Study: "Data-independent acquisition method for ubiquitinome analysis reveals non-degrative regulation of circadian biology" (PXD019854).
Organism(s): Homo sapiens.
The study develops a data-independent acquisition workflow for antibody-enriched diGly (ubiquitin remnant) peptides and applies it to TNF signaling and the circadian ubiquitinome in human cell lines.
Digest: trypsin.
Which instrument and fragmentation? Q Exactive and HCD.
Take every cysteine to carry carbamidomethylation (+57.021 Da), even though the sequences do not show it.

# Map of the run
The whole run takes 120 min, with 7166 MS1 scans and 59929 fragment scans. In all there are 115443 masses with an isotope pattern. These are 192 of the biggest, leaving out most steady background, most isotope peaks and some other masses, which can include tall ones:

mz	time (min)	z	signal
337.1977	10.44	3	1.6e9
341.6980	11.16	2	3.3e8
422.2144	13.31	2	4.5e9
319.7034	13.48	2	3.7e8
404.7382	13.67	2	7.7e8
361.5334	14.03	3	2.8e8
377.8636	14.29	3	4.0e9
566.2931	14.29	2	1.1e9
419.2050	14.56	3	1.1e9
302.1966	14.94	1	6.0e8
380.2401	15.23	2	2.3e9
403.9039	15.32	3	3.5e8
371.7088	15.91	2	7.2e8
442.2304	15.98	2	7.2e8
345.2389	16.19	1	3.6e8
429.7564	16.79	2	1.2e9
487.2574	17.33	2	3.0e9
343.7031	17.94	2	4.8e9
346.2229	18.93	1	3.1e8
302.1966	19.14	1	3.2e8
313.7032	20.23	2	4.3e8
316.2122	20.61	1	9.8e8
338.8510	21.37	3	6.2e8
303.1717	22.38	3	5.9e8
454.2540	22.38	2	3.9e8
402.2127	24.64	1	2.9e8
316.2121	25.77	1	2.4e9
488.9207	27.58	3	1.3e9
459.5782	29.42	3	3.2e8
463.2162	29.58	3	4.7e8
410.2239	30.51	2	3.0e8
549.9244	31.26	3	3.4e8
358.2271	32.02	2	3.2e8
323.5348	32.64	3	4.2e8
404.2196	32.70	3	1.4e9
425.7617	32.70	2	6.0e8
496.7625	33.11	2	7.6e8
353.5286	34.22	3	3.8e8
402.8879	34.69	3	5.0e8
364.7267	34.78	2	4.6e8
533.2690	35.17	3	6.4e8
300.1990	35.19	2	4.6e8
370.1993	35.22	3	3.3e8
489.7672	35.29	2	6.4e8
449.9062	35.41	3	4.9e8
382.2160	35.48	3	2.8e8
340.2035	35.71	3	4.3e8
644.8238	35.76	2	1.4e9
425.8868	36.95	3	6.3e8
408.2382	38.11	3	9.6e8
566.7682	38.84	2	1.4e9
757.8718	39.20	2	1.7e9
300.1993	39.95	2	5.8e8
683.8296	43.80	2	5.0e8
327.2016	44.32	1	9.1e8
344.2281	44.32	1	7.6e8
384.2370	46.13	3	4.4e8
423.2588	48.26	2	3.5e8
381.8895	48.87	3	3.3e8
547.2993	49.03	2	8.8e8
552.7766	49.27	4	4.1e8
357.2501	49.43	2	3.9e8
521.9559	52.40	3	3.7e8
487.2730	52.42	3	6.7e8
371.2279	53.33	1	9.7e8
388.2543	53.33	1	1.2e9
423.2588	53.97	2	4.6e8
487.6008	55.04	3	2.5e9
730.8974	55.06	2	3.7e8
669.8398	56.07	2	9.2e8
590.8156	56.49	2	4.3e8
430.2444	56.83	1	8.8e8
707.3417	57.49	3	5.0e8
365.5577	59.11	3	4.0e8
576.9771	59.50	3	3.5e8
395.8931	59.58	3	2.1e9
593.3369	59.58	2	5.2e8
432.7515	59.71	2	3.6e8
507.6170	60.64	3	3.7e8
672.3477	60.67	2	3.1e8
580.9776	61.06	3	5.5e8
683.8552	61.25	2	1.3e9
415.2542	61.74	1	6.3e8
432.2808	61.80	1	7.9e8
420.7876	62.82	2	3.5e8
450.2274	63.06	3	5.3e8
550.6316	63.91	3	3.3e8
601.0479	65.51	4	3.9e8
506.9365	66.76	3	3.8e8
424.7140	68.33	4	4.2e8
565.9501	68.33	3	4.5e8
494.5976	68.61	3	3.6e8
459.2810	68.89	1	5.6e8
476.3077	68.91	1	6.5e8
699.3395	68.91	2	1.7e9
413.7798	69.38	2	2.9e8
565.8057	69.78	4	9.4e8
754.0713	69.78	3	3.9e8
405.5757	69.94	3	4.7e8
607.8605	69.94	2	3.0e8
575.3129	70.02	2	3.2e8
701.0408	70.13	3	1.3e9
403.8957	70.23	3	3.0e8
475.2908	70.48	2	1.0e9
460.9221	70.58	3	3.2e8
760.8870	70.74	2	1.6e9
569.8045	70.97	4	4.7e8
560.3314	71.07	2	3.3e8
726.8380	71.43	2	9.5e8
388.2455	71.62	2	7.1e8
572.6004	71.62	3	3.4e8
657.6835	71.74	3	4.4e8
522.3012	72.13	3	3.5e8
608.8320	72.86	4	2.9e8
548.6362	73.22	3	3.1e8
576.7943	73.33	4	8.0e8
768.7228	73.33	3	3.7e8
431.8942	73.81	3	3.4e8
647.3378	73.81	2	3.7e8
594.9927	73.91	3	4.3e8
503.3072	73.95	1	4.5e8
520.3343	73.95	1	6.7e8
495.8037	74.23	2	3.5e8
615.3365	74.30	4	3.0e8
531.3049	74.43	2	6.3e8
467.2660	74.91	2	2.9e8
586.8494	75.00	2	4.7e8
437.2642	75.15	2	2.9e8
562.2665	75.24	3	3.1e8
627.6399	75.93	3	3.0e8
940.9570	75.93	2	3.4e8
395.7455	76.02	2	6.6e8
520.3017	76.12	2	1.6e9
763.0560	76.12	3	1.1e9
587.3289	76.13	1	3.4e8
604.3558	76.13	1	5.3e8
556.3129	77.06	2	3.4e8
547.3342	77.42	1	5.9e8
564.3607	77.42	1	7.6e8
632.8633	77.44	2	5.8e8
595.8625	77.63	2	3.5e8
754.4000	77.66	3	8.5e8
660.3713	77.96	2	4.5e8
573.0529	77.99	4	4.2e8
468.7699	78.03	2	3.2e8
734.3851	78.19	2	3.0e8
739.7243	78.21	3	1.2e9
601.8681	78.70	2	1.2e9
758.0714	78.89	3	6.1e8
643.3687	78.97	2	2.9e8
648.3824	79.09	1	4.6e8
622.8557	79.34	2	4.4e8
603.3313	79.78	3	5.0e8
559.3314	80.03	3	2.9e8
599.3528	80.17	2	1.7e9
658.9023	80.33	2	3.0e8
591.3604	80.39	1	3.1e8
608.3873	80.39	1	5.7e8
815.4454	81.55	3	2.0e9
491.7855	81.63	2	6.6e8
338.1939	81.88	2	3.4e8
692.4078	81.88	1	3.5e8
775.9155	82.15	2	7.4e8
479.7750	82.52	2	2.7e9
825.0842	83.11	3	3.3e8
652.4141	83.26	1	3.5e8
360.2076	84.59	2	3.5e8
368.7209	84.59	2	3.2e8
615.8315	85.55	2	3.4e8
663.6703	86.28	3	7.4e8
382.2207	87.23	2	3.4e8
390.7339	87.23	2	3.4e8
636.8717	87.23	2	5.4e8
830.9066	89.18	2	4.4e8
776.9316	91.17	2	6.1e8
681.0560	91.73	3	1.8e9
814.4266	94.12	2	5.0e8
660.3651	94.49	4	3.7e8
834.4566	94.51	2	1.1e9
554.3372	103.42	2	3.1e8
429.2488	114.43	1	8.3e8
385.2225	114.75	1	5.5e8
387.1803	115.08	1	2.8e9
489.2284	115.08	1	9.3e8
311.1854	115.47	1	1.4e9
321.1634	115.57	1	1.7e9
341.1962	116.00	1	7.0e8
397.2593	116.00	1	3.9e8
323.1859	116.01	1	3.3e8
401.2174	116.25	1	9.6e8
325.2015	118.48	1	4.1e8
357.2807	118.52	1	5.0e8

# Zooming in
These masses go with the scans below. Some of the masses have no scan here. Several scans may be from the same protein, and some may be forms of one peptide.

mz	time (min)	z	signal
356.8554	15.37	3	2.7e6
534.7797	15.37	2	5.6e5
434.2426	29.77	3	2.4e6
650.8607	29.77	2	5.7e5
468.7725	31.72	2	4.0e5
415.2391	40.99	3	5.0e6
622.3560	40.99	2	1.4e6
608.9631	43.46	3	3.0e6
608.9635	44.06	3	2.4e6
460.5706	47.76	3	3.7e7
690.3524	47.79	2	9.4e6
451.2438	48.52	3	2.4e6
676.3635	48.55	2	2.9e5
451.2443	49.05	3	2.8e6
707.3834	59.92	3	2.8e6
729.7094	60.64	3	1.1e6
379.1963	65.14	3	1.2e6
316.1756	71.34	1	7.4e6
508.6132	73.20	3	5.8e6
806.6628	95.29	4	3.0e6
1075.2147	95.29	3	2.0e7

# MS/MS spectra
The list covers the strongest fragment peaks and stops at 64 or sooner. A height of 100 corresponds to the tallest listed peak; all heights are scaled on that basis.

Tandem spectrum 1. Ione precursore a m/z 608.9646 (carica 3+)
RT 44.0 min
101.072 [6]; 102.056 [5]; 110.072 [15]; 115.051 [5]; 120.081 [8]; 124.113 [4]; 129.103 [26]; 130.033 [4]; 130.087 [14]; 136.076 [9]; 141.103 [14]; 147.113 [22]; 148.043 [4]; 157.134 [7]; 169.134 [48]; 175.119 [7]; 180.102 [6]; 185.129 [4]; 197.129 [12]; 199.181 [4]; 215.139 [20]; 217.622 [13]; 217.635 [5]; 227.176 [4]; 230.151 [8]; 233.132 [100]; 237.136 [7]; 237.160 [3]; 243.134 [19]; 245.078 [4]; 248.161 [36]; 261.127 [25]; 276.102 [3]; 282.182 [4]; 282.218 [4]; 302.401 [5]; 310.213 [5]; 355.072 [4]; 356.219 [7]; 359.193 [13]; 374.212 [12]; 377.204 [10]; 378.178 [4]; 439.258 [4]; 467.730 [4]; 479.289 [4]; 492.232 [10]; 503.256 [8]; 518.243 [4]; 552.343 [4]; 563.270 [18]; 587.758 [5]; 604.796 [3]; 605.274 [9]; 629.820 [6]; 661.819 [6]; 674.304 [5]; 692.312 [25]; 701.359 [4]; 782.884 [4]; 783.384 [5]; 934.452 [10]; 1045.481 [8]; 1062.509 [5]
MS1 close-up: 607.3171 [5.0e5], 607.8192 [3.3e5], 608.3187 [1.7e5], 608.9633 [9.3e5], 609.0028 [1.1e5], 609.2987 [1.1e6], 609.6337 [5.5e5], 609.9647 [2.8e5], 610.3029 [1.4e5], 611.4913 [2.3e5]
Fragment annotation: y(1) at 147.11 | y(2) at 248.16 | y(3) at 377.20 | y(4) at 492.23 | y(5) at 563.27 | y(6) at 692.31 | y(7) at 934.45 | y(7)++ at 467.73 | y(8) at 1062.51 | y(9)++ at 605.27 | y(10)++ at 661.82 | y(12)++ at 782.88 | b(2) at 261.13 | b(3) at 374.21 | b(4) at 503.26 | y(1)-H2O at 129.10 | y(1)-NH3 at 130.09 | y(2)-H2O at 230.15 | y(3)-H2O at 359.19 | y(3)-H2O++ at 180.10 | y(6)-H2O at 674.30 | y(8)-NH3 at 1045.48 | y(10)-CH4SO++ at 629.82 | b(2)-CH4SO at 197.13 | b(3)-CH4SO at 310.21 | b(4)-CH4SO at 439.26 | b(5)-CH4SO at 552.34 | a(2) at 233.13 | int IL-CO at 199.18 | int LE-CO at 215.14 | int IL at 227.18 | int LE at 243.13 | int DE at 245.08 | int M(ox)Q at 276.10 | int ILE at 356.22 | int M(ox)QK(gg) at 518.24 | immonium Q at 101.07 | immonium E at 102.06 | y(12)++ isotope at 783.38
Best match: M(ox)ILEIM(ox)QK(gg)EADETK (99%)
Protein: Insulin-like growth factor 2 mRNA-binding protein 2 (IGF2BP2, Q9Y6M1)

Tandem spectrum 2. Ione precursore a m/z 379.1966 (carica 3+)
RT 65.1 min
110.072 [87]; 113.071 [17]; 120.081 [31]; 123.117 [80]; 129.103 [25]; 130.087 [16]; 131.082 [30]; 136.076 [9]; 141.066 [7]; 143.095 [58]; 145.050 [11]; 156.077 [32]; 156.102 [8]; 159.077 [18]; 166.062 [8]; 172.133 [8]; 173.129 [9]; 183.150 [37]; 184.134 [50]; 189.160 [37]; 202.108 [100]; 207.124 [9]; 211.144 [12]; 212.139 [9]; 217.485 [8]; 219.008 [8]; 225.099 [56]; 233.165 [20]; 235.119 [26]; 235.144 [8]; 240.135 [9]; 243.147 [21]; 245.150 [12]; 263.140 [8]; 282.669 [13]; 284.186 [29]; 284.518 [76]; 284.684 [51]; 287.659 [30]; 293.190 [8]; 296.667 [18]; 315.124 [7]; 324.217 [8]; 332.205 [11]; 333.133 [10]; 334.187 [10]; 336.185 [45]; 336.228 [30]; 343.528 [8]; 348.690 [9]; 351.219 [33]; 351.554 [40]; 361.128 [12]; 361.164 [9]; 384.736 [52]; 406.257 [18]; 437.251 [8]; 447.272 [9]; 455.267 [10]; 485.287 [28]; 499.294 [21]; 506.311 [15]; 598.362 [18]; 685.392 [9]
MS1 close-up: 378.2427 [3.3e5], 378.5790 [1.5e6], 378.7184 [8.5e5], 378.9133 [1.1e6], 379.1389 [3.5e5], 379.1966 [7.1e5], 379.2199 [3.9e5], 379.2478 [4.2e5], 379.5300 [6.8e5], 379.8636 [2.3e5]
Fragment annotation: -
Best match: none found

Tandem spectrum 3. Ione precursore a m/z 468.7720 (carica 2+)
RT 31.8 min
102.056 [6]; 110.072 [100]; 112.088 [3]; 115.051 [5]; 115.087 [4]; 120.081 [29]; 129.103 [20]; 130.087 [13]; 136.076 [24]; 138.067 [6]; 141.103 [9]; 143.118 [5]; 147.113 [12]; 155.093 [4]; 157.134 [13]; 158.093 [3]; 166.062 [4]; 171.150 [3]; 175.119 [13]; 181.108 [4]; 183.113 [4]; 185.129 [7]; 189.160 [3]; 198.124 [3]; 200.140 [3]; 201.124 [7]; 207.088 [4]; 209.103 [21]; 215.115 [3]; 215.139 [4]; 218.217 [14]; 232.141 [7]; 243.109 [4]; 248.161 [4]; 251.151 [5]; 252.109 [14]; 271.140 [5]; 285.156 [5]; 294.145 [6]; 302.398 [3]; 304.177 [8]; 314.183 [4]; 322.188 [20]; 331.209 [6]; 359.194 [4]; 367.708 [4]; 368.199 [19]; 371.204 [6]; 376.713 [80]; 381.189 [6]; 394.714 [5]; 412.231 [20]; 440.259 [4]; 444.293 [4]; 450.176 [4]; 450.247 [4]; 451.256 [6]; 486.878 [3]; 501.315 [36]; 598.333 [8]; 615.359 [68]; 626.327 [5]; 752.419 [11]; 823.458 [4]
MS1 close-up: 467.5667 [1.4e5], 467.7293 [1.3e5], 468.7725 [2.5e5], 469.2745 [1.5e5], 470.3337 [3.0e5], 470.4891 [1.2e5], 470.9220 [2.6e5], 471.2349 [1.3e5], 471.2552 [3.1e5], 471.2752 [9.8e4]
Fragment annotation: y(1) at 175.12 | y(2) at 232.14 | y(3) at 331.21 | y(4) at 444.29 | y(5) at 501.32 | y(6) at 615.36 | y(7) at 752.42 | y(7)++ at 376.71 | y(8) at 823.46 | y(8)++ at 412.23 | b(2) at 185.13 | b(3) at 322.19 | y(1)-NH3 at 158.09 | y(2)-NH3 at 215.12 | y(3)-NH3 at 314.18 | y(6)-NH3 at 598.33 | y(7)-NH3++ at 368.20 | b(3)-H2O at 304.18 | a(2) at 157.13 | int AH-CO at 181.11 | int AH at 209.10 | int HN at 252.11 | int NGL at 285.16 | immonium H at 110.07 | immonium R-NH3 at 112.09
Best match: LAHNGLVGR (99%)
Protein: Insulin-like growth factor 2 mRNA-binding protein 2 (IGF2BP2, Q9Y6M1)

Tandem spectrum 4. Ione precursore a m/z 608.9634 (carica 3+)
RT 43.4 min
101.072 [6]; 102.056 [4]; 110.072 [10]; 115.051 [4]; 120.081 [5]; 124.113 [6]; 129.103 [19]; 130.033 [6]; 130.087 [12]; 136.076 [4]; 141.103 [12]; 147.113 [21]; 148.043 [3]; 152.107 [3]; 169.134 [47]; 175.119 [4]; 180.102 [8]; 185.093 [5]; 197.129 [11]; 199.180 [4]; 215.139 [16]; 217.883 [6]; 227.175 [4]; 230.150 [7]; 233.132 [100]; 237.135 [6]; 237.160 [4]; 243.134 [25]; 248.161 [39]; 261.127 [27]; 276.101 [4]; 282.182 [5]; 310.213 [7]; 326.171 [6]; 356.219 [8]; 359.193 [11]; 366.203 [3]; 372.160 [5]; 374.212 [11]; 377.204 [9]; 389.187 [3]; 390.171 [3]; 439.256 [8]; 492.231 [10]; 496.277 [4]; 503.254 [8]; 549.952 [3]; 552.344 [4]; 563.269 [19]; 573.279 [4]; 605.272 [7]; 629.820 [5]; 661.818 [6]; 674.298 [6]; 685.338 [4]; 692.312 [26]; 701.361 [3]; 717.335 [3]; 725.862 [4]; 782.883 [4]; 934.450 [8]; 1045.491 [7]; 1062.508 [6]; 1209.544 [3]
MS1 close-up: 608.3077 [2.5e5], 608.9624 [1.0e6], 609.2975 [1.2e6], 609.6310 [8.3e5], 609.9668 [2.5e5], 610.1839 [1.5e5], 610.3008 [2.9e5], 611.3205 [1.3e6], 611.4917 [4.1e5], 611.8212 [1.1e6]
Same precursor as scan 1. Recurring here: that scan's y(4), y(5), y(6), y(7), y(8), y(9)++, y(10)++ and y(12)++.
Fragment annotation: y(1) at 147.11 | y(2) at 248.16 | y(3) at 377.20 | y(4) at 492.23 | y(5) at 563.27 | y(6) at 692.31 | y(7) at 934.45 | y(8) at 1062.51 | y(9) at 1209.54 | y(9)++ at 605.27 | y(10)++ at 661.82 | y(12)++ at 782.88 | b(2) at 261.13 | b(3) at 374.21 | b(4) at 503.25 | y(1)-H2O at 129.10 | y(1)-NH3 at 130.09 | y(2)-H2O at 230.15 | y(3)-H2O at 359.19 | y(3)-H2O++ at 180.10 | y(6)-H2O at 674.30 | y(8)-NH3 at 1045.49 | y(9)-CH4SO++ at 573.28 | y(10)-CH4SO++ at 629.82 | y(11)-H2O++ at 717.34 | b(2)-CH4SO at 197.13 | b(3)-CH4SO at 310.21 | b(4)-CH4SO at 439.26 | b(5)-CH4SO at 552.34 | a(2) at 233.13 | int IL-CO at 199.18 | int LE-CO at 215.14 | int IL at 227.18 | int LE at 243.13 | int M(ox)Q at 276.10 | int ILE at 356.22 | int EIM(ox)-H2O at 372.16 | int IM(ox)Q at 389.19 | int EIM(ox) at 390.17 | immonium Q at 101.07 | immonium E at 102.06
Best match: M(ox)ILEIM(ox)QK(gg)EADETK (99%)
Protein: Insulin-like growth factor 2 mRNA-binding protein 2 (IGF2BP2, Q9Y6M1)

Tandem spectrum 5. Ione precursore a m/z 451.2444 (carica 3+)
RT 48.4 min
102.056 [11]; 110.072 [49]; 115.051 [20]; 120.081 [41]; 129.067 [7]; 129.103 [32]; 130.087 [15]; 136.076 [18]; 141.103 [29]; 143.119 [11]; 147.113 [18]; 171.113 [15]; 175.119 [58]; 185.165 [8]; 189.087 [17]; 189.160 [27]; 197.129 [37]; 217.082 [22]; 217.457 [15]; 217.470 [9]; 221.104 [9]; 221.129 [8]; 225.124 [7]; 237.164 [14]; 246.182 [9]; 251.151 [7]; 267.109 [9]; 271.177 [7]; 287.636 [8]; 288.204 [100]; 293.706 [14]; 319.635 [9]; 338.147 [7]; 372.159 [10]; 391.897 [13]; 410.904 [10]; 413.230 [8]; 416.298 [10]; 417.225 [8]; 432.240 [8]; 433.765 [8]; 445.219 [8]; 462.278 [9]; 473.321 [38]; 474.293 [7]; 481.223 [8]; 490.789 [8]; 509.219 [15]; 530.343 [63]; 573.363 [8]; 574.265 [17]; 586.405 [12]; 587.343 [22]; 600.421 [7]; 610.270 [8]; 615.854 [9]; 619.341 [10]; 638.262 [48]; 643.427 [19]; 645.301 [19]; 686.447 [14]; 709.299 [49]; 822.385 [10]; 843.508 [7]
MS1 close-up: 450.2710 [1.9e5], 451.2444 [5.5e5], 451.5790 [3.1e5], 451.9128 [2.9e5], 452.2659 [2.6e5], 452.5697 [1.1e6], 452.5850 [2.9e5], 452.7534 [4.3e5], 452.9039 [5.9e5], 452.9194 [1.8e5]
Fragment annotation: y(1) at 175.12 | y(2) at 288.20 | y(3) at 530.34 | y(4) at 643.43 | y(6) at 843.51 | y(7)++ at 490.79 | b(2) at 225.12 | b(3) at 372.16 | b(4) at 509.22 | b(5) at 638.26 | b(5)++ at 319.64 | b(6) at 709.30 | b(7) at 822.39 | y(2)-NH3 at 271.18 | b(4)-CH4SO at 445.22 | b(5)-CH4SO at 574.27 | b(6)-CH4SO at 645.30 | a(2) at 197.13 | a(4) at 481.22 | a(5) at 610.27 | int HE at 267.11 | int HEA at 338.15 | immonium E at 102.06 | immonium H at 110.07
Best match: (pyro)-QLM(ox)HEALK(gg)LR (99%)
Protein: Mediator of RNA polymerase II transcription subunit 12 (MED12, Q93074)

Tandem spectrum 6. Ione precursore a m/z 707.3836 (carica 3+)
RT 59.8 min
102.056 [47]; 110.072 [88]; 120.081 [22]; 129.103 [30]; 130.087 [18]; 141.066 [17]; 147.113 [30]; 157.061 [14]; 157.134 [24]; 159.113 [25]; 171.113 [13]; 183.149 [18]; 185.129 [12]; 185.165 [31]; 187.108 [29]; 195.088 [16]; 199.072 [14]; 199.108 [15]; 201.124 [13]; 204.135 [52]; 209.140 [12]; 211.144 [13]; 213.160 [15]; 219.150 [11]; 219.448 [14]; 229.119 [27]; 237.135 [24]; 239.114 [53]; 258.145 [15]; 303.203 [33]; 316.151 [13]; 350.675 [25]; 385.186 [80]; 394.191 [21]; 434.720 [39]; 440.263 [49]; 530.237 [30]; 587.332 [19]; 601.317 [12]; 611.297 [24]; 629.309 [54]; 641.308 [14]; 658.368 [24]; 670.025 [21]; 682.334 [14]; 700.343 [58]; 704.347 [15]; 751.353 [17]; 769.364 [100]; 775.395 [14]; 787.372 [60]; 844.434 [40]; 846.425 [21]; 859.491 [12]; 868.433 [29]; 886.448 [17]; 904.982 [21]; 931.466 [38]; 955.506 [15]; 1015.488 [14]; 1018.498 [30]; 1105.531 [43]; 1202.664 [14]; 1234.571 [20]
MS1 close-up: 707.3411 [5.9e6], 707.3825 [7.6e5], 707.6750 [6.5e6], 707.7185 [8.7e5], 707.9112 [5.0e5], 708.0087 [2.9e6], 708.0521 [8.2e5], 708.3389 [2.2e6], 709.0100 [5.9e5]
Fragment annotation: y(1) at 147.11 | y(6) at 704.35 | y(8) at 846.43 | y(16)++ at 904.98 | y(17)++ at 955.51 | b(2) at 211.14 | y(1)-H2O at 129.10 | y(1)-NH3 at 130.09 | y(2)-H2O at 258.15 | a(2) at 183.15 | immonium E at 102.06 | immonium H at 110.07
Best match: LPTSVQGHVLK(gg)AAGEELEK (90%)
Protein: Mediator of RNA polymerase II transcription subunit 12 (MED12, Q93074)
Probably mixed in: HTFSGVASVESSSGEAFHVGK (3+), giving y(2) at 204.14 | b(2) at 239.11 | y(3) at 303.20 | y(4) at 440.26 | b(5) at 530.24 | y(5) at 587.33 | b(6) at 629.31 | y(6) at 658.37 | b(7) at 700.34 | b(8) at 787.37 | y(8) at 844.43 | b(9) at 886.45 | y(9) at 931.47 | b(10) at 1015.49 | y(10) at 1018.50 | y(11) at 1105.53 | y(12) at 1234.57

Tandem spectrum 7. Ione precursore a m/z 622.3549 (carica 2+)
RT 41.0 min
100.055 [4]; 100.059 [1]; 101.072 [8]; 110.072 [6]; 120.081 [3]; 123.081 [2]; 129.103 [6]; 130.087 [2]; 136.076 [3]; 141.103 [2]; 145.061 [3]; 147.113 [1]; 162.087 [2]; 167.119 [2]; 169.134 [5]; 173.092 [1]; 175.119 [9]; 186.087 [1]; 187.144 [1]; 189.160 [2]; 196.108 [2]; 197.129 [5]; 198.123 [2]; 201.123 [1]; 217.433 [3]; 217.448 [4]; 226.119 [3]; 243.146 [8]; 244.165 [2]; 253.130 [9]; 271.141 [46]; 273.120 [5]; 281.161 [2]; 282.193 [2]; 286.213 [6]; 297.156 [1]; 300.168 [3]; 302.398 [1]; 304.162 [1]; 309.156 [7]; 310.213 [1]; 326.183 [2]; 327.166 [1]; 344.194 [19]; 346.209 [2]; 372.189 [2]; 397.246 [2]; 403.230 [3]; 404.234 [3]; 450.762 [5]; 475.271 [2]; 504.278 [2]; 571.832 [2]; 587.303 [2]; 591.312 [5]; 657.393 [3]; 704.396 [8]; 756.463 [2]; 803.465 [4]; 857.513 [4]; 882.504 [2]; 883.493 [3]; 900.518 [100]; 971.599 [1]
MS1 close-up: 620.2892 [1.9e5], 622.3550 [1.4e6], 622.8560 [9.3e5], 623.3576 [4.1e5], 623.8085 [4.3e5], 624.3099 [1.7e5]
Fragment annotation: y(1) at 175.12 | y(2) at 304.16 | y(4) at 504.28 | y(5) at 591.31 | y(6) at 704.40 | y(7) at 803.47 | y(8) at 900.52 | y(8)++ at 450.76 | y(9)++ at 571.83 | b(2) at 344.19 | y(8)-H2O at 882.50 | y(8)-NH3 at 883.49 | b(2)-H2O at 326.18 | b(2)-NH3 at 327.17 | int PV-CO at 169.13 | int PV at 197.13 | int LS at 201.12 | int PVL at 310.21 | int PVLS at 397.25
Best match: TK(gg)PVLSSLER (99%)
Protein: Mediator of RNA polymerase II transcription subunit 12 (MED12, Q93074)

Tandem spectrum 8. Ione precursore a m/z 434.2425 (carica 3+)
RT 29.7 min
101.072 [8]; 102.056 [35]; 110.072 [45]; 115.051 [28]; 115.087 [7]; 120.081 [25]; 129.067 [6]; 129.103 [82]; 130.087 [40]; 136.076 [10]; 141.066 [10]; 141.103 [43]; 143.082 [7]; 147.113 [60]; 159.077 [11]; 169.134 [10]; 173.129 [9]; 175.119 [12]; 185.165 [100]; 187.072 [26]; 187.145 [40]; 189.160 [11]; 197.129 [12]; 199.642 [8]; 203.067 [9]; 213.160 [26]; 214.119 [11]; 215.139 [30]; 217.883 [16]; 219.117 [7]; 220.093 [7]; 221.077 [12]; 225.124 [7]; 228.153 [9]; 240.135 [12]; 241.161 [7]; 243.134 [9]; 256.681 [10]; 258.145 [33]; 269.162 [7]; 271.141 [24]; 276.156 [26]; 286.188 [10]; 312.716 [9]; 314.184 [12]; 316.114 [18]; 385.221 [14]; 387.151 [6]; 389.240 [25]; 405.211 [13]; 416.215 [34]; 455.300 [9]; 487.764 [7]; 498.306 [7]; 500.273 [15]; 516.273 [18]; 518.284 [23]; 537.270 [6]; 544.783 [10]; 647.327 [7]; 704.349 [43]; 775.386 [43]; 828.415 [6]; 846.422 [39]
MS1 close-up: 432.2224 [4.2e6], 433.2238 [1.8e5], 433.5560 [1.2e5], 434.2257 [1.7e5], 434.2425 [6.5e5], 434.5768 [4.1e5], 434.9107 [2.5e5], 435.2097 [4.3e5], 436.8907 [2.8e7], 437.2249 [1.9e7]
Against scan 6, this peptide measures about 819.42 Da lighter. The peaks in common include that scan's y(1), y(6) and y(8).
Fragment annotation: y(1) at 147.11 | y(2) at 276.16 | y(3) at 389.24 | y(4) at 518.28 | y(5) at 647.33 | y(6) at 704.35 | y(7) at 775.39 | y(8) at 846.42 | y(9)++ at 544.78 | b(2) at 213.16 | b(3) at 455.30 | b(3)++ at 228.15 | y(1)-H2O at 129.10 | y(1)-NH3 at 130.09 | y(2)-H2O at 258.15 | y(4)-H2O at 500.27 | y(8)-H2O at 828.42 | a(2) at 185.17 | int AG-CO at 101.07 | int AA-CO at 115.09 | int AG at 129.07 | int AA at 143.08 | int GE-CO at 159.08 | int GE at 187.07 | int EL-CO at 215.14 | int EL-H2O at 225.12 | int EL at 243.13 | int K(gg)A-CO at 286.19 | int K(gg)A at 314.18 | int GEE at 316.11 | int K(gg)AA at 385.22 | int AGEE at 387.15 | int LK(gg)AA at 498.31 | immonium E at 102.06
Best match: VLK(gg)AAGEELEK (99%)
Protein: Mediator of RNA polymerase II transcription subunit 12 (MED12, Q93074) (or a close relative)

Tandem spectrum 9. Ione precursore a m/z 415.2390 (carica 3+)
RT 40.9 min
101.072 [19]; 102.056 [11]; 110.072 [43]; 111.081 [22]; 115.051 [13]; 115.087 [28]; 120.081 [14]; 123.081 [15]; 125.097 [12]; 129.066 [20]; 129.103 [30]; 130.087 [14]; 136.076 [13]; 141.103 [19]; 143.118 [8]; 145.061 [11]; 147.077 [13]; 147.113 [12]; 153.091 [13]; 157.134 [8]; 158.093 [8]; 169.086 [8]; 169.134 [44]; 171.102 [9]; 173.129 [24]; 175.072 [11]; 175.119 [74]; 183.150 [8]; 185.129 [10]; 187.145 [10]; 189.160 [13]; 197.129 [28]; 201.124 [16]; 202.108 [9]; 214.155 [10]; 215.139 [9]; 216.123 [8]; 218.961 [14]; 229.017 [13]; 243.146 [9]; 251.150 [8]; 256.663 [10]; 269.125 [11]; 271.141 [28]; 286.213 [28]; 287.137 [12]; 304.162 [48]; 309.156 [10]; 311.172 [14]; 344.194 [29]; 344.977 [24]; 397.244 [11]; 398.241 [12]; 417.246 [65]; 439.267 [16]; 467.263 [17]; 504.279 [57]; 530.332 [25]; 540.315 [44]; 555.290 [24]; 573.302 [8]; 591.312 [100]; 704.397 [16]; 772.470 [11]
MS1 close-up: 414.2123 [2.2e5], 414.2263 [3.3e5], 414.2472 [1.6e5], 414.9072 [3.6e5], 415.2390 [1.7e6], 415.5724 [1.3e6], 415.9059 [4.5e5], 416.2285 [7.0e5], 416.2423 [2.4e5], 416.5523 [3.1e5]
Same neutral mass as scan 7, in a different charge state and at about the same time. Shared peaks include scan 7's b(2), y(1), y(2), y(4), y(5) and y(6).
Fragment annotation: y(1) at 175.12 | y(2) at 304.16 | y(3) at 417.25 | y(4) at 504.28 | y(5) at 591.31 | y(6) at 704.40 | b(2) at 344.19 | b(4) at 540.32 | y(1)-NH3 at 158.09 | y(2)-NH3 at 287.14 | y(5)-H2O at 573.30 | int PVLS at 397.24 | int K(gg)PV at 439.27 | immonium E at 102.06
Best match: TK(gg)PVLSSLER (99%)
Protein: Mediator of RNA polymerase II transcription subunit 12 (MED12, Q93074)

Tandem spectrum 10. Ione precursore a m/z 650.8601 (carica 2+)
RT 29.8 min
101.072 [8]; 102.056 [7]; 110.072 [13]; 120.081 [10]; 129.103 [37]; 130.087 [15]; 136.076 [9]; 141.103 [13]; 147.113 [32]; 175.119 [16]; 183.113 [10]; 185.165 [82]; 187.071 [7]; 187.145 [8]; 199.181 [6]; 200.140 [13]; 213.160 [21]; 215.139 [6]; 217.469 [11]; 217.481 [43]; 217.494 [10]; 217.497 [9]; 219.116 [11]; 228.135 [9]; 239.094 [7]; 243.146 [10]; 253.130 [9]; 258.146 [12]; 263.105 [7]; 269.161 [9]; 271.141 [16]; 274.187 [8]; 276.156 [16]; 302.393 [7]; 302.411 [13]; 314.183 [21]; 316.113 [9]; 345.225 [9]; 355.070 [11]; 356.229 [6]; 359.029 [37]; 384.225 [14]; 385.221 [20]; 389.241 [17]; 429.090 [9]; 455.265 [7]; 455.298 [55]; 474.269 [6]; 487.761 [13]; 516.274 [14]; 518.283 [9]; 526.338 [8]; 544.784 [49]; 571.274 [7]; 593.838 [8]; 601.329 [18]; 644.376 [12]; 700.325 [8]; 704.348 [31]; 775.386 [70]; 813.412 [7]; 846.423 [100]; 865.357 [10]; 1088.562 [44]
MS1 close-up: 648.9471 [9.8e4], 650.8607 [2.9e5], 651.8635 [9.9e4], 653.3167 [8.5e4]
Same neutral mass as scan 8, in a different charge state and at about the same time. The peaks in common include that scan's y(1), y(2), y(3), y(4), y(6), y(7), y(8) and y(9)++.
Fragment annotation: y(1) at 147.11 | y(2) at 276.16 | y(3) at 389.24 | y(4) at 518.28 | y(6) at 704.35 | y(7) at 775.39 | y(8) at 846.42 | y(9) at 1088.56 | y(9)++ at 544.78 | y(10)++ at 601.33 | b(2) at 213.16 | b(3) at 455.30 | b(4) at 526.34 | y(1)-H2O at 129.10 | y(1)-NH3 at 130.09 | y(2)-H2O at 258.15 | a(2) at 185.17 | int GE at 187.07 | int K(gg)A at 314.18 | int GEE at 316.11 | int LK(gg) at 356.23 | int K(gg)AA at 385.22 | immonium E at 102.06
Best match: VLK(gg)AAGEELEK (99%)
Protein: Mediator of RNA polymerase II transcription subunit 12 (MED12, Q93074) (or a close relative)

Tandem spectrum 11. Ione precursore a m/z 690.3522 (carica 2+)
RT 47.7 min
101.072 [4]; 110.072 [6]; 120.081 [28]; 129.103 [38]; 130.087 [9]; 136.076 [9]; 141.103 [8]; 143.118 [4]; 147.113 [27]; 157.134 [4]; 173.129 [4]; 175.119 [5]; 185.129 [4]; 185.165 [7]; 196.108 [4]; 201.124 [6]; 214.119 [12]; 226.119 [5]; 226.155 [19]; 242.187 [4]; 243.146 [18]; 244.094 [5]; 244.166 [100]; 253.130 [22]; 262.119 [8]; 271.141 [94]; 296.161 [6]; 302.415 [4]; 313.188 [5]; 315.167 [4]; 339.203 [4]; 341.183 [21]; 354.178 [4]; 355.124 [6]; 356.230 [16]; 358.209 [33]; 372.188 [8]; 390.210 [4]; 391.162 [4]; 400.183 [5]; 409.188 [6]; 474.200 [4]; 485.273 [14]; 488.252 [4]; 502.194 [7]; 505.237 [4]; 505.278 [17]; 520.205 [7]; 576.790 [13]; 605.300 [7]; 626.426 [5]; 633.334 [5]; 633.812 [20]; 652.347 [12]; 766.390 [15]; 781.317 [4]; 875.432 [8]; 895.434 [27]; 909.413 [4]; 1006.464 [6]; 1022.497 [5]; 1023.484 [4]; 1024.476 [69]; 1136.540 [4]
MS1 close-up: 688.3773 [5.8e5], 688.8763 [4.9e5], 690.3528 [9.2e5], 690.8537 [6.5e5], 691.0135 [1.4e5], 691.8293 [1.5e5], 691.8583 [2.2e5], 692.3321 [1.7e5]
Fragment annotation: y(1) at 147.11 | y(2) at 244.17 | y(3) at 358.21 | y(4) at 505.28 | y(5) at 652.35 | y(6) at 766.39 | y(7) at 895.43 | y(8) at 1024.48 | y(9)++ at 633.81 | b(2) at 356.23 | b(3) at 485.27 | b(6) at 875.43 | b(7) at 1022.50 | b(8) at 1136.54 | y(1)-H2O at 129.10 | y(1)-NH3 at 130.09 | y(2)-H2O at 226.16 | y(3)-NH3 at 341.18 | y(4)-NH3 at 488.25 | y(8)-H2O at 1006.46 | b(2)-NH3 at 339.20 | int EN at 244.09 | int NF at 262.12 | int K(gg)E-H2O at 354.18 | int K(gg)E at 372.19 | int ENF at 391.16 | int NFF at 409.19 | int EENF at 520.21 | immonium F at 120.08
Best match: LK(gg)EENFFNPK (99%)
Protein: Insulin-like growth factor 2 mRNA-binding protein 2 (IGF2BP2, Q9Y6M1)

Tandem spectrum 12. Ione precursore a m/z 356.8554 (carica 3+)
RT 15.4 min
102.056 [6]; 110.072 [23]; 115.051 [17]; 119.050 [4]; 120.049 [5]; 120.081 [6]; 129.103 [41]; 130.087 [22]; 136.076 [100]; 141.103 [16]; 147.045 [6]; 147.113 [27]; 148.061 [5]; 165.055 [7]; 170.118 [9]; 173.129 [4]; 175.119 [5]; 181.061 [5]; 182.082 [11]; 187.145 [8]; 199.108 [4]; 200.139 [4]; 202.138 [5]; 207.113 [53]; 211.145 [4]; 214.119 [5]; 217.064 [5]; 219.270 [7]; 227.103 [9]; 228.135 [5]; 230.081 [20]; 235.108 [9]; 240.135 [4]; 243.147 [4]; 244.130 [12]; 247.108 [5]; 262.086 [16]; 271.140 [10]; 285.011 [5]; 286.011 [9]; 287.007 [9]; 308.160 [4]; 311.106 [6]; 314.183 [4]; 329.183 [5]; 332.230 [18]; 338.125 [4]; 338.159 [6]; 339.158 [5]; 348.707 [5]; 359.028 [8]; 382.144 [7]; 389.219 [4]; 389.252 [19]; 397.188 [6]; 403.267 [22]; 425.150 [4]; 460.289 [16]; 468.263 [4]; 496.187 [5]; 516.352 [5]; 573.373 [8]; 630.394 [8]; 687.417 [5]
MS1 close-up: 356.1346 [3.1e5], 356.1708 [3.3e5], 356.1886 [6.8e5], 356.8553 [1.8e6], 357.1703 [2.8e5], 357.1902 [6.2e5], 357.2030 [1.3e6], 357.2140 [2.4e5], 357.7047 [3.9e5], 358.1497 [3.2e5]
Fragment annotation: y(1) at 147.11 | y(2) at 389.25 | y(3) at 460.29 | y(4) at 573.37 | y(5) at 687.42 | b(2) at 235.11 | b(3) at 382.14 | b(4) at 496.19 | y(1)-H2O at 129.10 | y(1)-NH3 at 130.09 | a(2) at 207.11 | int YM(ox)N at 425.15 | immonium Y at 136.08
Best match: AYM(ox)NLAK(gg)K (99%)
Protein: Mediator of RNA polymerase II transcription subunit 12 (MED12, Q93074)

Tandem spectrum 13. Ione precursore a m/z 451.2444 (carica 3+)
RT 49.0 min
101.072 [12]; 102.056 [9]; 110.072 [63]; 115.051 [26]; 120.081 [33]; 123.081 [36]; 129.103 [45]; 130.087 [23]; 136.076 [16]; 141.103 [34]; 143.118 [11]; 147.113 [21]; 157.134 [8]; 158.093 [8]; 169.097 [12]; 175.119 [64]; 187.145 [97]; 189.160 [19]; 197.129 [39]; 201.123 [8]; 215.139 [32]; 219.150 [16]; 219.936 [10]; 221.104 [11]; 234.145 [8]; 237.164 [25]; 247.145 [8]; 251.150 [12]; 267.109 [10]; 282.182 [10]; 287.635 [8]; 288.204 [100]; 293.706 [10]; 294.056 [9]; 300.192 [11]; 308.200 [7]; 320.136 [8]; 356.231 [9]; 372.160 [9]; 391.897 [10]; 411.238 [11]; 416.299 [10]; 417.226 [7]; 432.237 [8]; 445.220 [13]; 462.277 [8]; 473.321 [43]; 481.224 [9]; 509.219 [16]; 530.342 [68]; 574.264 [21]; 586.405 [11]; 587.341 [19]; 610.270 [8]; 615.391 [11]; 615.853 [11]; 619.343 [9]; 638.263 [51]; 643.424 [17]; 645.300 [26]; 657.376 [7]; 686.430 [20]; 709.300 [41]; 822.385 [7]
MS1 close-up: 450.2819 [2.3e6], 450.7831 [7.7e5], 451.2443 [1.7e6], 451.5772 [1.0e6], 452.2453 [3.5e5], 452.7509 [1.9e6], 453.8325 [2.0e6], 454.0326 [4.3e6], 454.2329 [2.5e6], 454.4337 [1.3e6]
Same precursor as scan 5. Shared peaks include that scan's b(4), b(5), b(6), b(7), y(1), y(2), y(3) and y(4).
Fragment annotation: y(1) at 175.12 | y(2) at 288.20 | y(3) at 530.34 | y(4) at 643.42 | b(3) at 372.16 | b(4) at 509.22 | b(5) at 638.26 | b(6) at 709.30 | b(7) at 822.39 | y(1)-NH3 at 158.09 | b(4)-CH4SO at 445.22 | b(5)-CH4SO at 574.26 | b(6)-CH4SO at 645.30 | a(2) at 197.13 | a(4) at 481.22 | a(5) at 610.27 | immonium Q at 101.07 | immonium E at 102.06 | immonium H at 110.07
Best match: (pyro)-QLM(ox)HEALK(gg)LR (99%)
Protein: Mediator of RNA polymerase II transcription subunit 12 (MED12, Q93074)

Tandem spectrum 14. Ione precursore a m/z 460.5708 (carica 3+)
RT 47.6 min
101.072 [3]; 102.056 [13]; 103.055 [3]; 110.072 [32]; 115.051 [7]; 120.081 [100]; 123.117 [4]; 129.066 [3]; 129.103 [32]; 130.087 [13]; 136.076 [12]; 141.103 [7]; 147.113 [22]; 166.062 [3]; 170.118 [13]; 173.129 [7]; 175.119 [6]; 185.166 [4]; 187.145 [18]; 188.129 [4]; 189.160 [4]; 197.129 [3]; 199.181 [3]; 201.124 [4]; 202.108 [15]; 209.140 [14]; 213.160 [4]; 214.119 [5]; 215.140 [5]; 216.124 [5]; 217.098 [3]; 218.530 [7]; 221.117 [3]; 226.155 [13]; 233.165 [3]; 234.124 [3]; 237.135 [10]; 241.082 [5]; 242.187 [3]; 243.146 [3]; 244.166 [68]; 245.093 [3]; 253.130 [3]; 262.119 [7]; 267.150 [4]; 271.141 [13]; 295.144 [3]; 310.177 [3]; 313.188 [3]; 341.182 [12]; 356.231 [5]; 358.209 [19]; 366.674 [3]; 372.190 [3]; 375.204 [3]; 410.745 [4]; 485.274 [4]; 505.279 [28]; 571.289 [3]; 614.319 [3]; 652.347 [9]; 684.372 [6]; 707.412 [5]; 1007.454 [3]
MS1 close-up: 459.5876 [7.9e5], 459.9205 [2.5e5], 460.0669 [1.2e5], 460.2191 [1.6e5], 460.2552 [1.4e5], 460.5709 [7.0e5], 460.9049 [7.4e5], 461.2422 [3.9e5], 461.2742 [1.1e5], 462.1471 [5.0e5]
Same neutral mass as scan 11, in a different charge state and at about the same time. The peaks in common include that scan's b(2), b(3), y(1), y(2), y(3), y(4) and y(5).
Fragment annotation: y(1) at 147.11 | y(2) at 244.17 | y(3) at 358.21 | y(4) at 505.28 | y(5) at 652.35 | b(2) at 356.23 | b(3) at 485.27 | b(4) at 614.32 | y(1)-H2O at 129.10 | y(1)-NH3 at 130.09 | y(2)-H2O at 226.16 | y(3)-NH3 at 341.18 | y(8)-NH3 at 1007.45 | int NF-CO at 234.12 | int NF at 262.12 | int FF-CO at 267.15 | int FF at 295.14 | int K(gg)E at 372.19 | immonium E at 102.06 | immonium F at 120.08
Best match: LK(gg)EENFFNPK (99%)
Protein: Insulin-like growth factor 2 mRNA-binding protein 2 (IGF2BP2, Q9Y6M1)

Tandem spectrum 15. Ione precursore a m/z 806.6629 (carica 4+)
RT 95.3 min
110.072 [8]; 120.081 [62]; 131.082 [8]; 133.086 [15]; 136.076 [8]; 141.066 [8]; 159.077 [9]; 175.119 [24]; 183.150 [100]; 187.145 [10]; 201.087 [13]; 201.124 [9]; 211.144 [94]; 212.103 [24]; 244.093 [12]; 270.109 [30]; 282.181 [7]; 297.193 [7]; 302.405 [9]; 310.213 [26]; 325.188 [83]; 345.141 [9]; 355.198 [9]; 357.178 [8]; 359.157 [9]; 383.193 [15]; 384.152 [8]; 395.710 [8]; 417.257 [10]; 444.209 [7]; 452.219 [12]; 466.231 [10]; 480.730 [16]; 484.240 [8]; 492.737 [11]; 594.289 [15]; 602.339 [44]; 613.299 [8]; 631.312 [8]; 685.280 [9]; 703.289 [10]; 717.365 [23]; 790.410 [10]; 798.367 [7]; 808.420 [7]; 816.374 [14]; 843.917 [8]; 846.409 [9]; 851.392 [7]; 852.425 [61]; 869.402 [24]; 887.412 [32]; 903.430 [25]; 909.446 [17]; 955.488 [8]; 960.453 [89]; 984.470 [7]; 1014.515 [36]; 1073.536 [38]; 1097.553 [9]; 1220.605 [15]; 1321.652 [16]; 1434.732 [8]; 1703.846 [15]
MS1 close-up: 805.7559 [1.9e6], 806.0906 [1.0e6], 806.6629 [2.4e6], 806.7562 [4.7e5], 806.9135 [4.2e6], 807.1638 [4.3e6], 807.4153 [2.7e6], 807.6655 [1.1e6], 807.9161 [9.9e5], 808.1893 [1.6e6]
Fragment annotation: y(1) at 175.12 | y(2) at 417.26 | y(4) at 602.34 | y(5) at 717.37 | y(6) at 846.41 | y(7) at 903.43 | y(7)++ at 452.22 | y(8) at 960.45 | y(8)++ at 480.73 | y(9) at 1073.54 | y(10) at 1220.61 | y(11) at 1321.65 | y(12) at 1434.73 | y(15) at 1703.85 | y(15)++ at 852.43 | y(16)++ at 909.45 | y(18)++ at 1014.52 | b(2) at 159.08 | b(4) at 359.16 | b(7) at 703.29 | b(8) at 816.37 | b(9) at 887.41 | b(10) at 984.47 | b(11) at 1097.55 | y(15)-NH3++ at 843.92 | b(2)-H2O at 141.07 | b(3)-H2O at 212.10 | b(7)-H2O at 685.28 | b(8)-H2O at 798.37 | b(9)-H2O at 869.40 | a(2) at 131.08 | int PI-CO at 183.15 | int AE at 201.09 | int PI at 211.14 | int DQ at 244.09 | int PGD at 270.11 | int LAP at 282.18 | int PIV at 310.21 | int PLN at 325.19 | int TDQ at 345.14 | int DQL at 357.18 | int PGDL at 383.19 | int NPGD at 384.15 | int PGDLT at 484.24 | int PLNPGD at 594.29 | int PGDLTF at 631.31 | immonium F at 120.08
Best match: GTAETDQLAPIVPLNPGDLTFLGGEDGQK(gg)R (99%)
Protein: Mediator of RNA polymerase II transcription subunit 12 (MED12, Q93074)

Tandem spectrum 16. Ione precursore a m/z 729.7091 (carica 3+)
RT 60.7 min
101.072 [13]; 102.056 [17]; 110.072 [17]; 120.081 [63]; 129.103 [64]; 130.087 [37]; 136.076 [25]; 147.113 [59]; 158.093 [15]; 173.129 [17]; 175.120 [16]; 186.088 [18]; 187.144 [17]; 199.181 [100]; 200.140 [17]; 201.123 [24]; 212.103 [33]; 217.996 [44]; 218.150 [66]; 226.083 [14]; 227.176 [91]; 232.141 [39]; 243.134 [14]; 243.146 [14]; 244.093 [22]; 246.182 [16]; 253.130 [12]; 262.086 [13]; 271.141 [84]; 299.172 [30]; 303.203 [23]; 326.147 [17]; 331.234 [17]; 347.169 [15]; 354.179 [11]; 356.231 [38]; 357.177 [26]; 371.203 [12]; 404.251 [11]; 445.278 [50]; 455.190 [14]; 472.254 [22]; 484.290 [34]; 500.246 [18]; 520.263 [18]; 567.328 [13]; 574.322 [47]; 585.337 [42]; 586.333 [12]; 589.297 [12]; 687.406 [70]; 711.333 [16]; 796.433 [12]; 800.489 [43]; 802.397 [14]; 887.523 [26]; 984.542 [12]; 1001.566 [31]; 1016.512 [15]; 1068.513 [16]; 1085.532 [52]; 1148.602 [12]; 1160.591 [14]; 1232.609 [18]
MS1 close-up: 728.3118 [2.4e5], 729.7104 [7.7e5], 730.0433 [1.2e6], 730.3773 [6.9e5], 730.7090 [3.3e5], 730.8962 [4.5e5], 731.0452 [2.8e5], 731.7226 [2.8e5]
Fragment annotation: y(1) at 147.11 | y(2) at 218.15 | y(3) at 331.23 | y(4) at 445.28 | y(5) at 574.32 | y(6) at 687.41 | y(7) at 800.49 | y(8) at 887.52 | y(9) at 1001.57 | y(10) at 1148.60 | b(2) at 356.23 | b(3) at 484.29 | b(4) at 585.34 | b(6) at 796.43 | b(8)++ at 520.26 | y(1)-H2O at 129.10 | y(1)-NH3 at 130.09 | y(2)-H2O at 200.14 | y(2)-NH3 at 201.12 | y(9)-NH3 at 984.54 | b(4)-H2O at 567.33 | int NIA at 299.17 | int PNN at 326.15 | int LEN at 357.18 | int PNNE at 455.19 | int K(gg)QT at 472.25 | immonium Q at 101.07 | immonium E at 102.06
Best match: IK(gg)QTPNNEM(ox)NSLLENIAK (99%)
Protein: Mediator of RNA polymerase II transcription subunit 12 (MED12, Q93074)

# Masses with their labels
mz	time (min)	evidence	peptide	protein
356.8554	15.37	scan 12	AYM(ox)NLAK(gg)K	MED12
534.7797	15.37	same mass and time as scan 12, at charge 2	AYM(ox)NLAK(gg)K	MED12
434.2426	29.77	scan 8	VLK(gg)AAGEELEK	MED12 (or a close relative)
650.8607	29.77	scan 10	VLK(gg)AAGEELEK	MED12 (or a close relative)
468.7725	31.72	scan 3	LAHNGLVGR	IGF2BP2
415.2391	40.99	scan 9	TK(gg)PVLSSLER	MED12
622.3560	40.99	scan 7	TK(gg)PVLSSLER	MED12
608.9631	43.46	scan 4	M(ox)ILEIM(ox)QK(gg)EADETK	IGF2BP2
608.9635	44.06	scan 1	M(ox)ILEIM(ox)QK(gg)EADETK	IGF2BP2
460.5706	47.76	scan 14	LK(gg)EENFFNPK	IGF2BP2
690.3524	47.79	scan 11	LK(gg)EENFFNPK	IGF2BP2
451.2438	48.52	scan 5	(pyro)-QLM(ox)HEALK(gg)LR	MED12
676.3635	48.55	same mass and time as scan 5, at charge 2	(pyro)-QLM(ox)HEALK(gg)LR	MED12
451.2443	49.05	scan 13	(pyro)-QLM(ox)HEALK(gg)LR	MED12
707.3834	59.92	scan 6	LPTSVQGHVLK(gg)AAGEELEK	MED12
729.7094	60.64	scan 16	IK(gg)QTPNNEM(ox)NSLLENIAK	MED12
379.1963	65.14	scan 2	unknown	-
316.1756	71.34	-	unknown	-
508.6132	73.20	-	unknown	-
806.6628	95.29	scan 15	GTAETDQLAPIVPLNPGDLTFLGGEDGQK(gg)R	MED12
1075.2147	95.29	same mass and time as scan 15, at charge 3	GTAETDQLAPIVPLNPGDLTFLGGEDGQK(gg)R	MED12

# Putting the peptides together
- Scans 1, 3, 4, 11 and 14: 3 peptides of Insulin-like growth factor 2 mRNA-binding protein 2 (IGF2BP2, Q9Y6M1). These scans cover residues 257-270, 280-288 and 496-505 of its 599 residues.
- Scans 5, 6, 7, 8, 9, 10, 12, 13, 15 and 16: 7 peptides of Mediator of RNA polymerase II transcription subunit 12 (MED12, Q93074). These scans cover residues 786-815, 1367-1384, 1413-1422, 1435-1453, 1527-1536 and 1612-1619 of its 2177 residues. 1 of the peptides could also come from a close relative.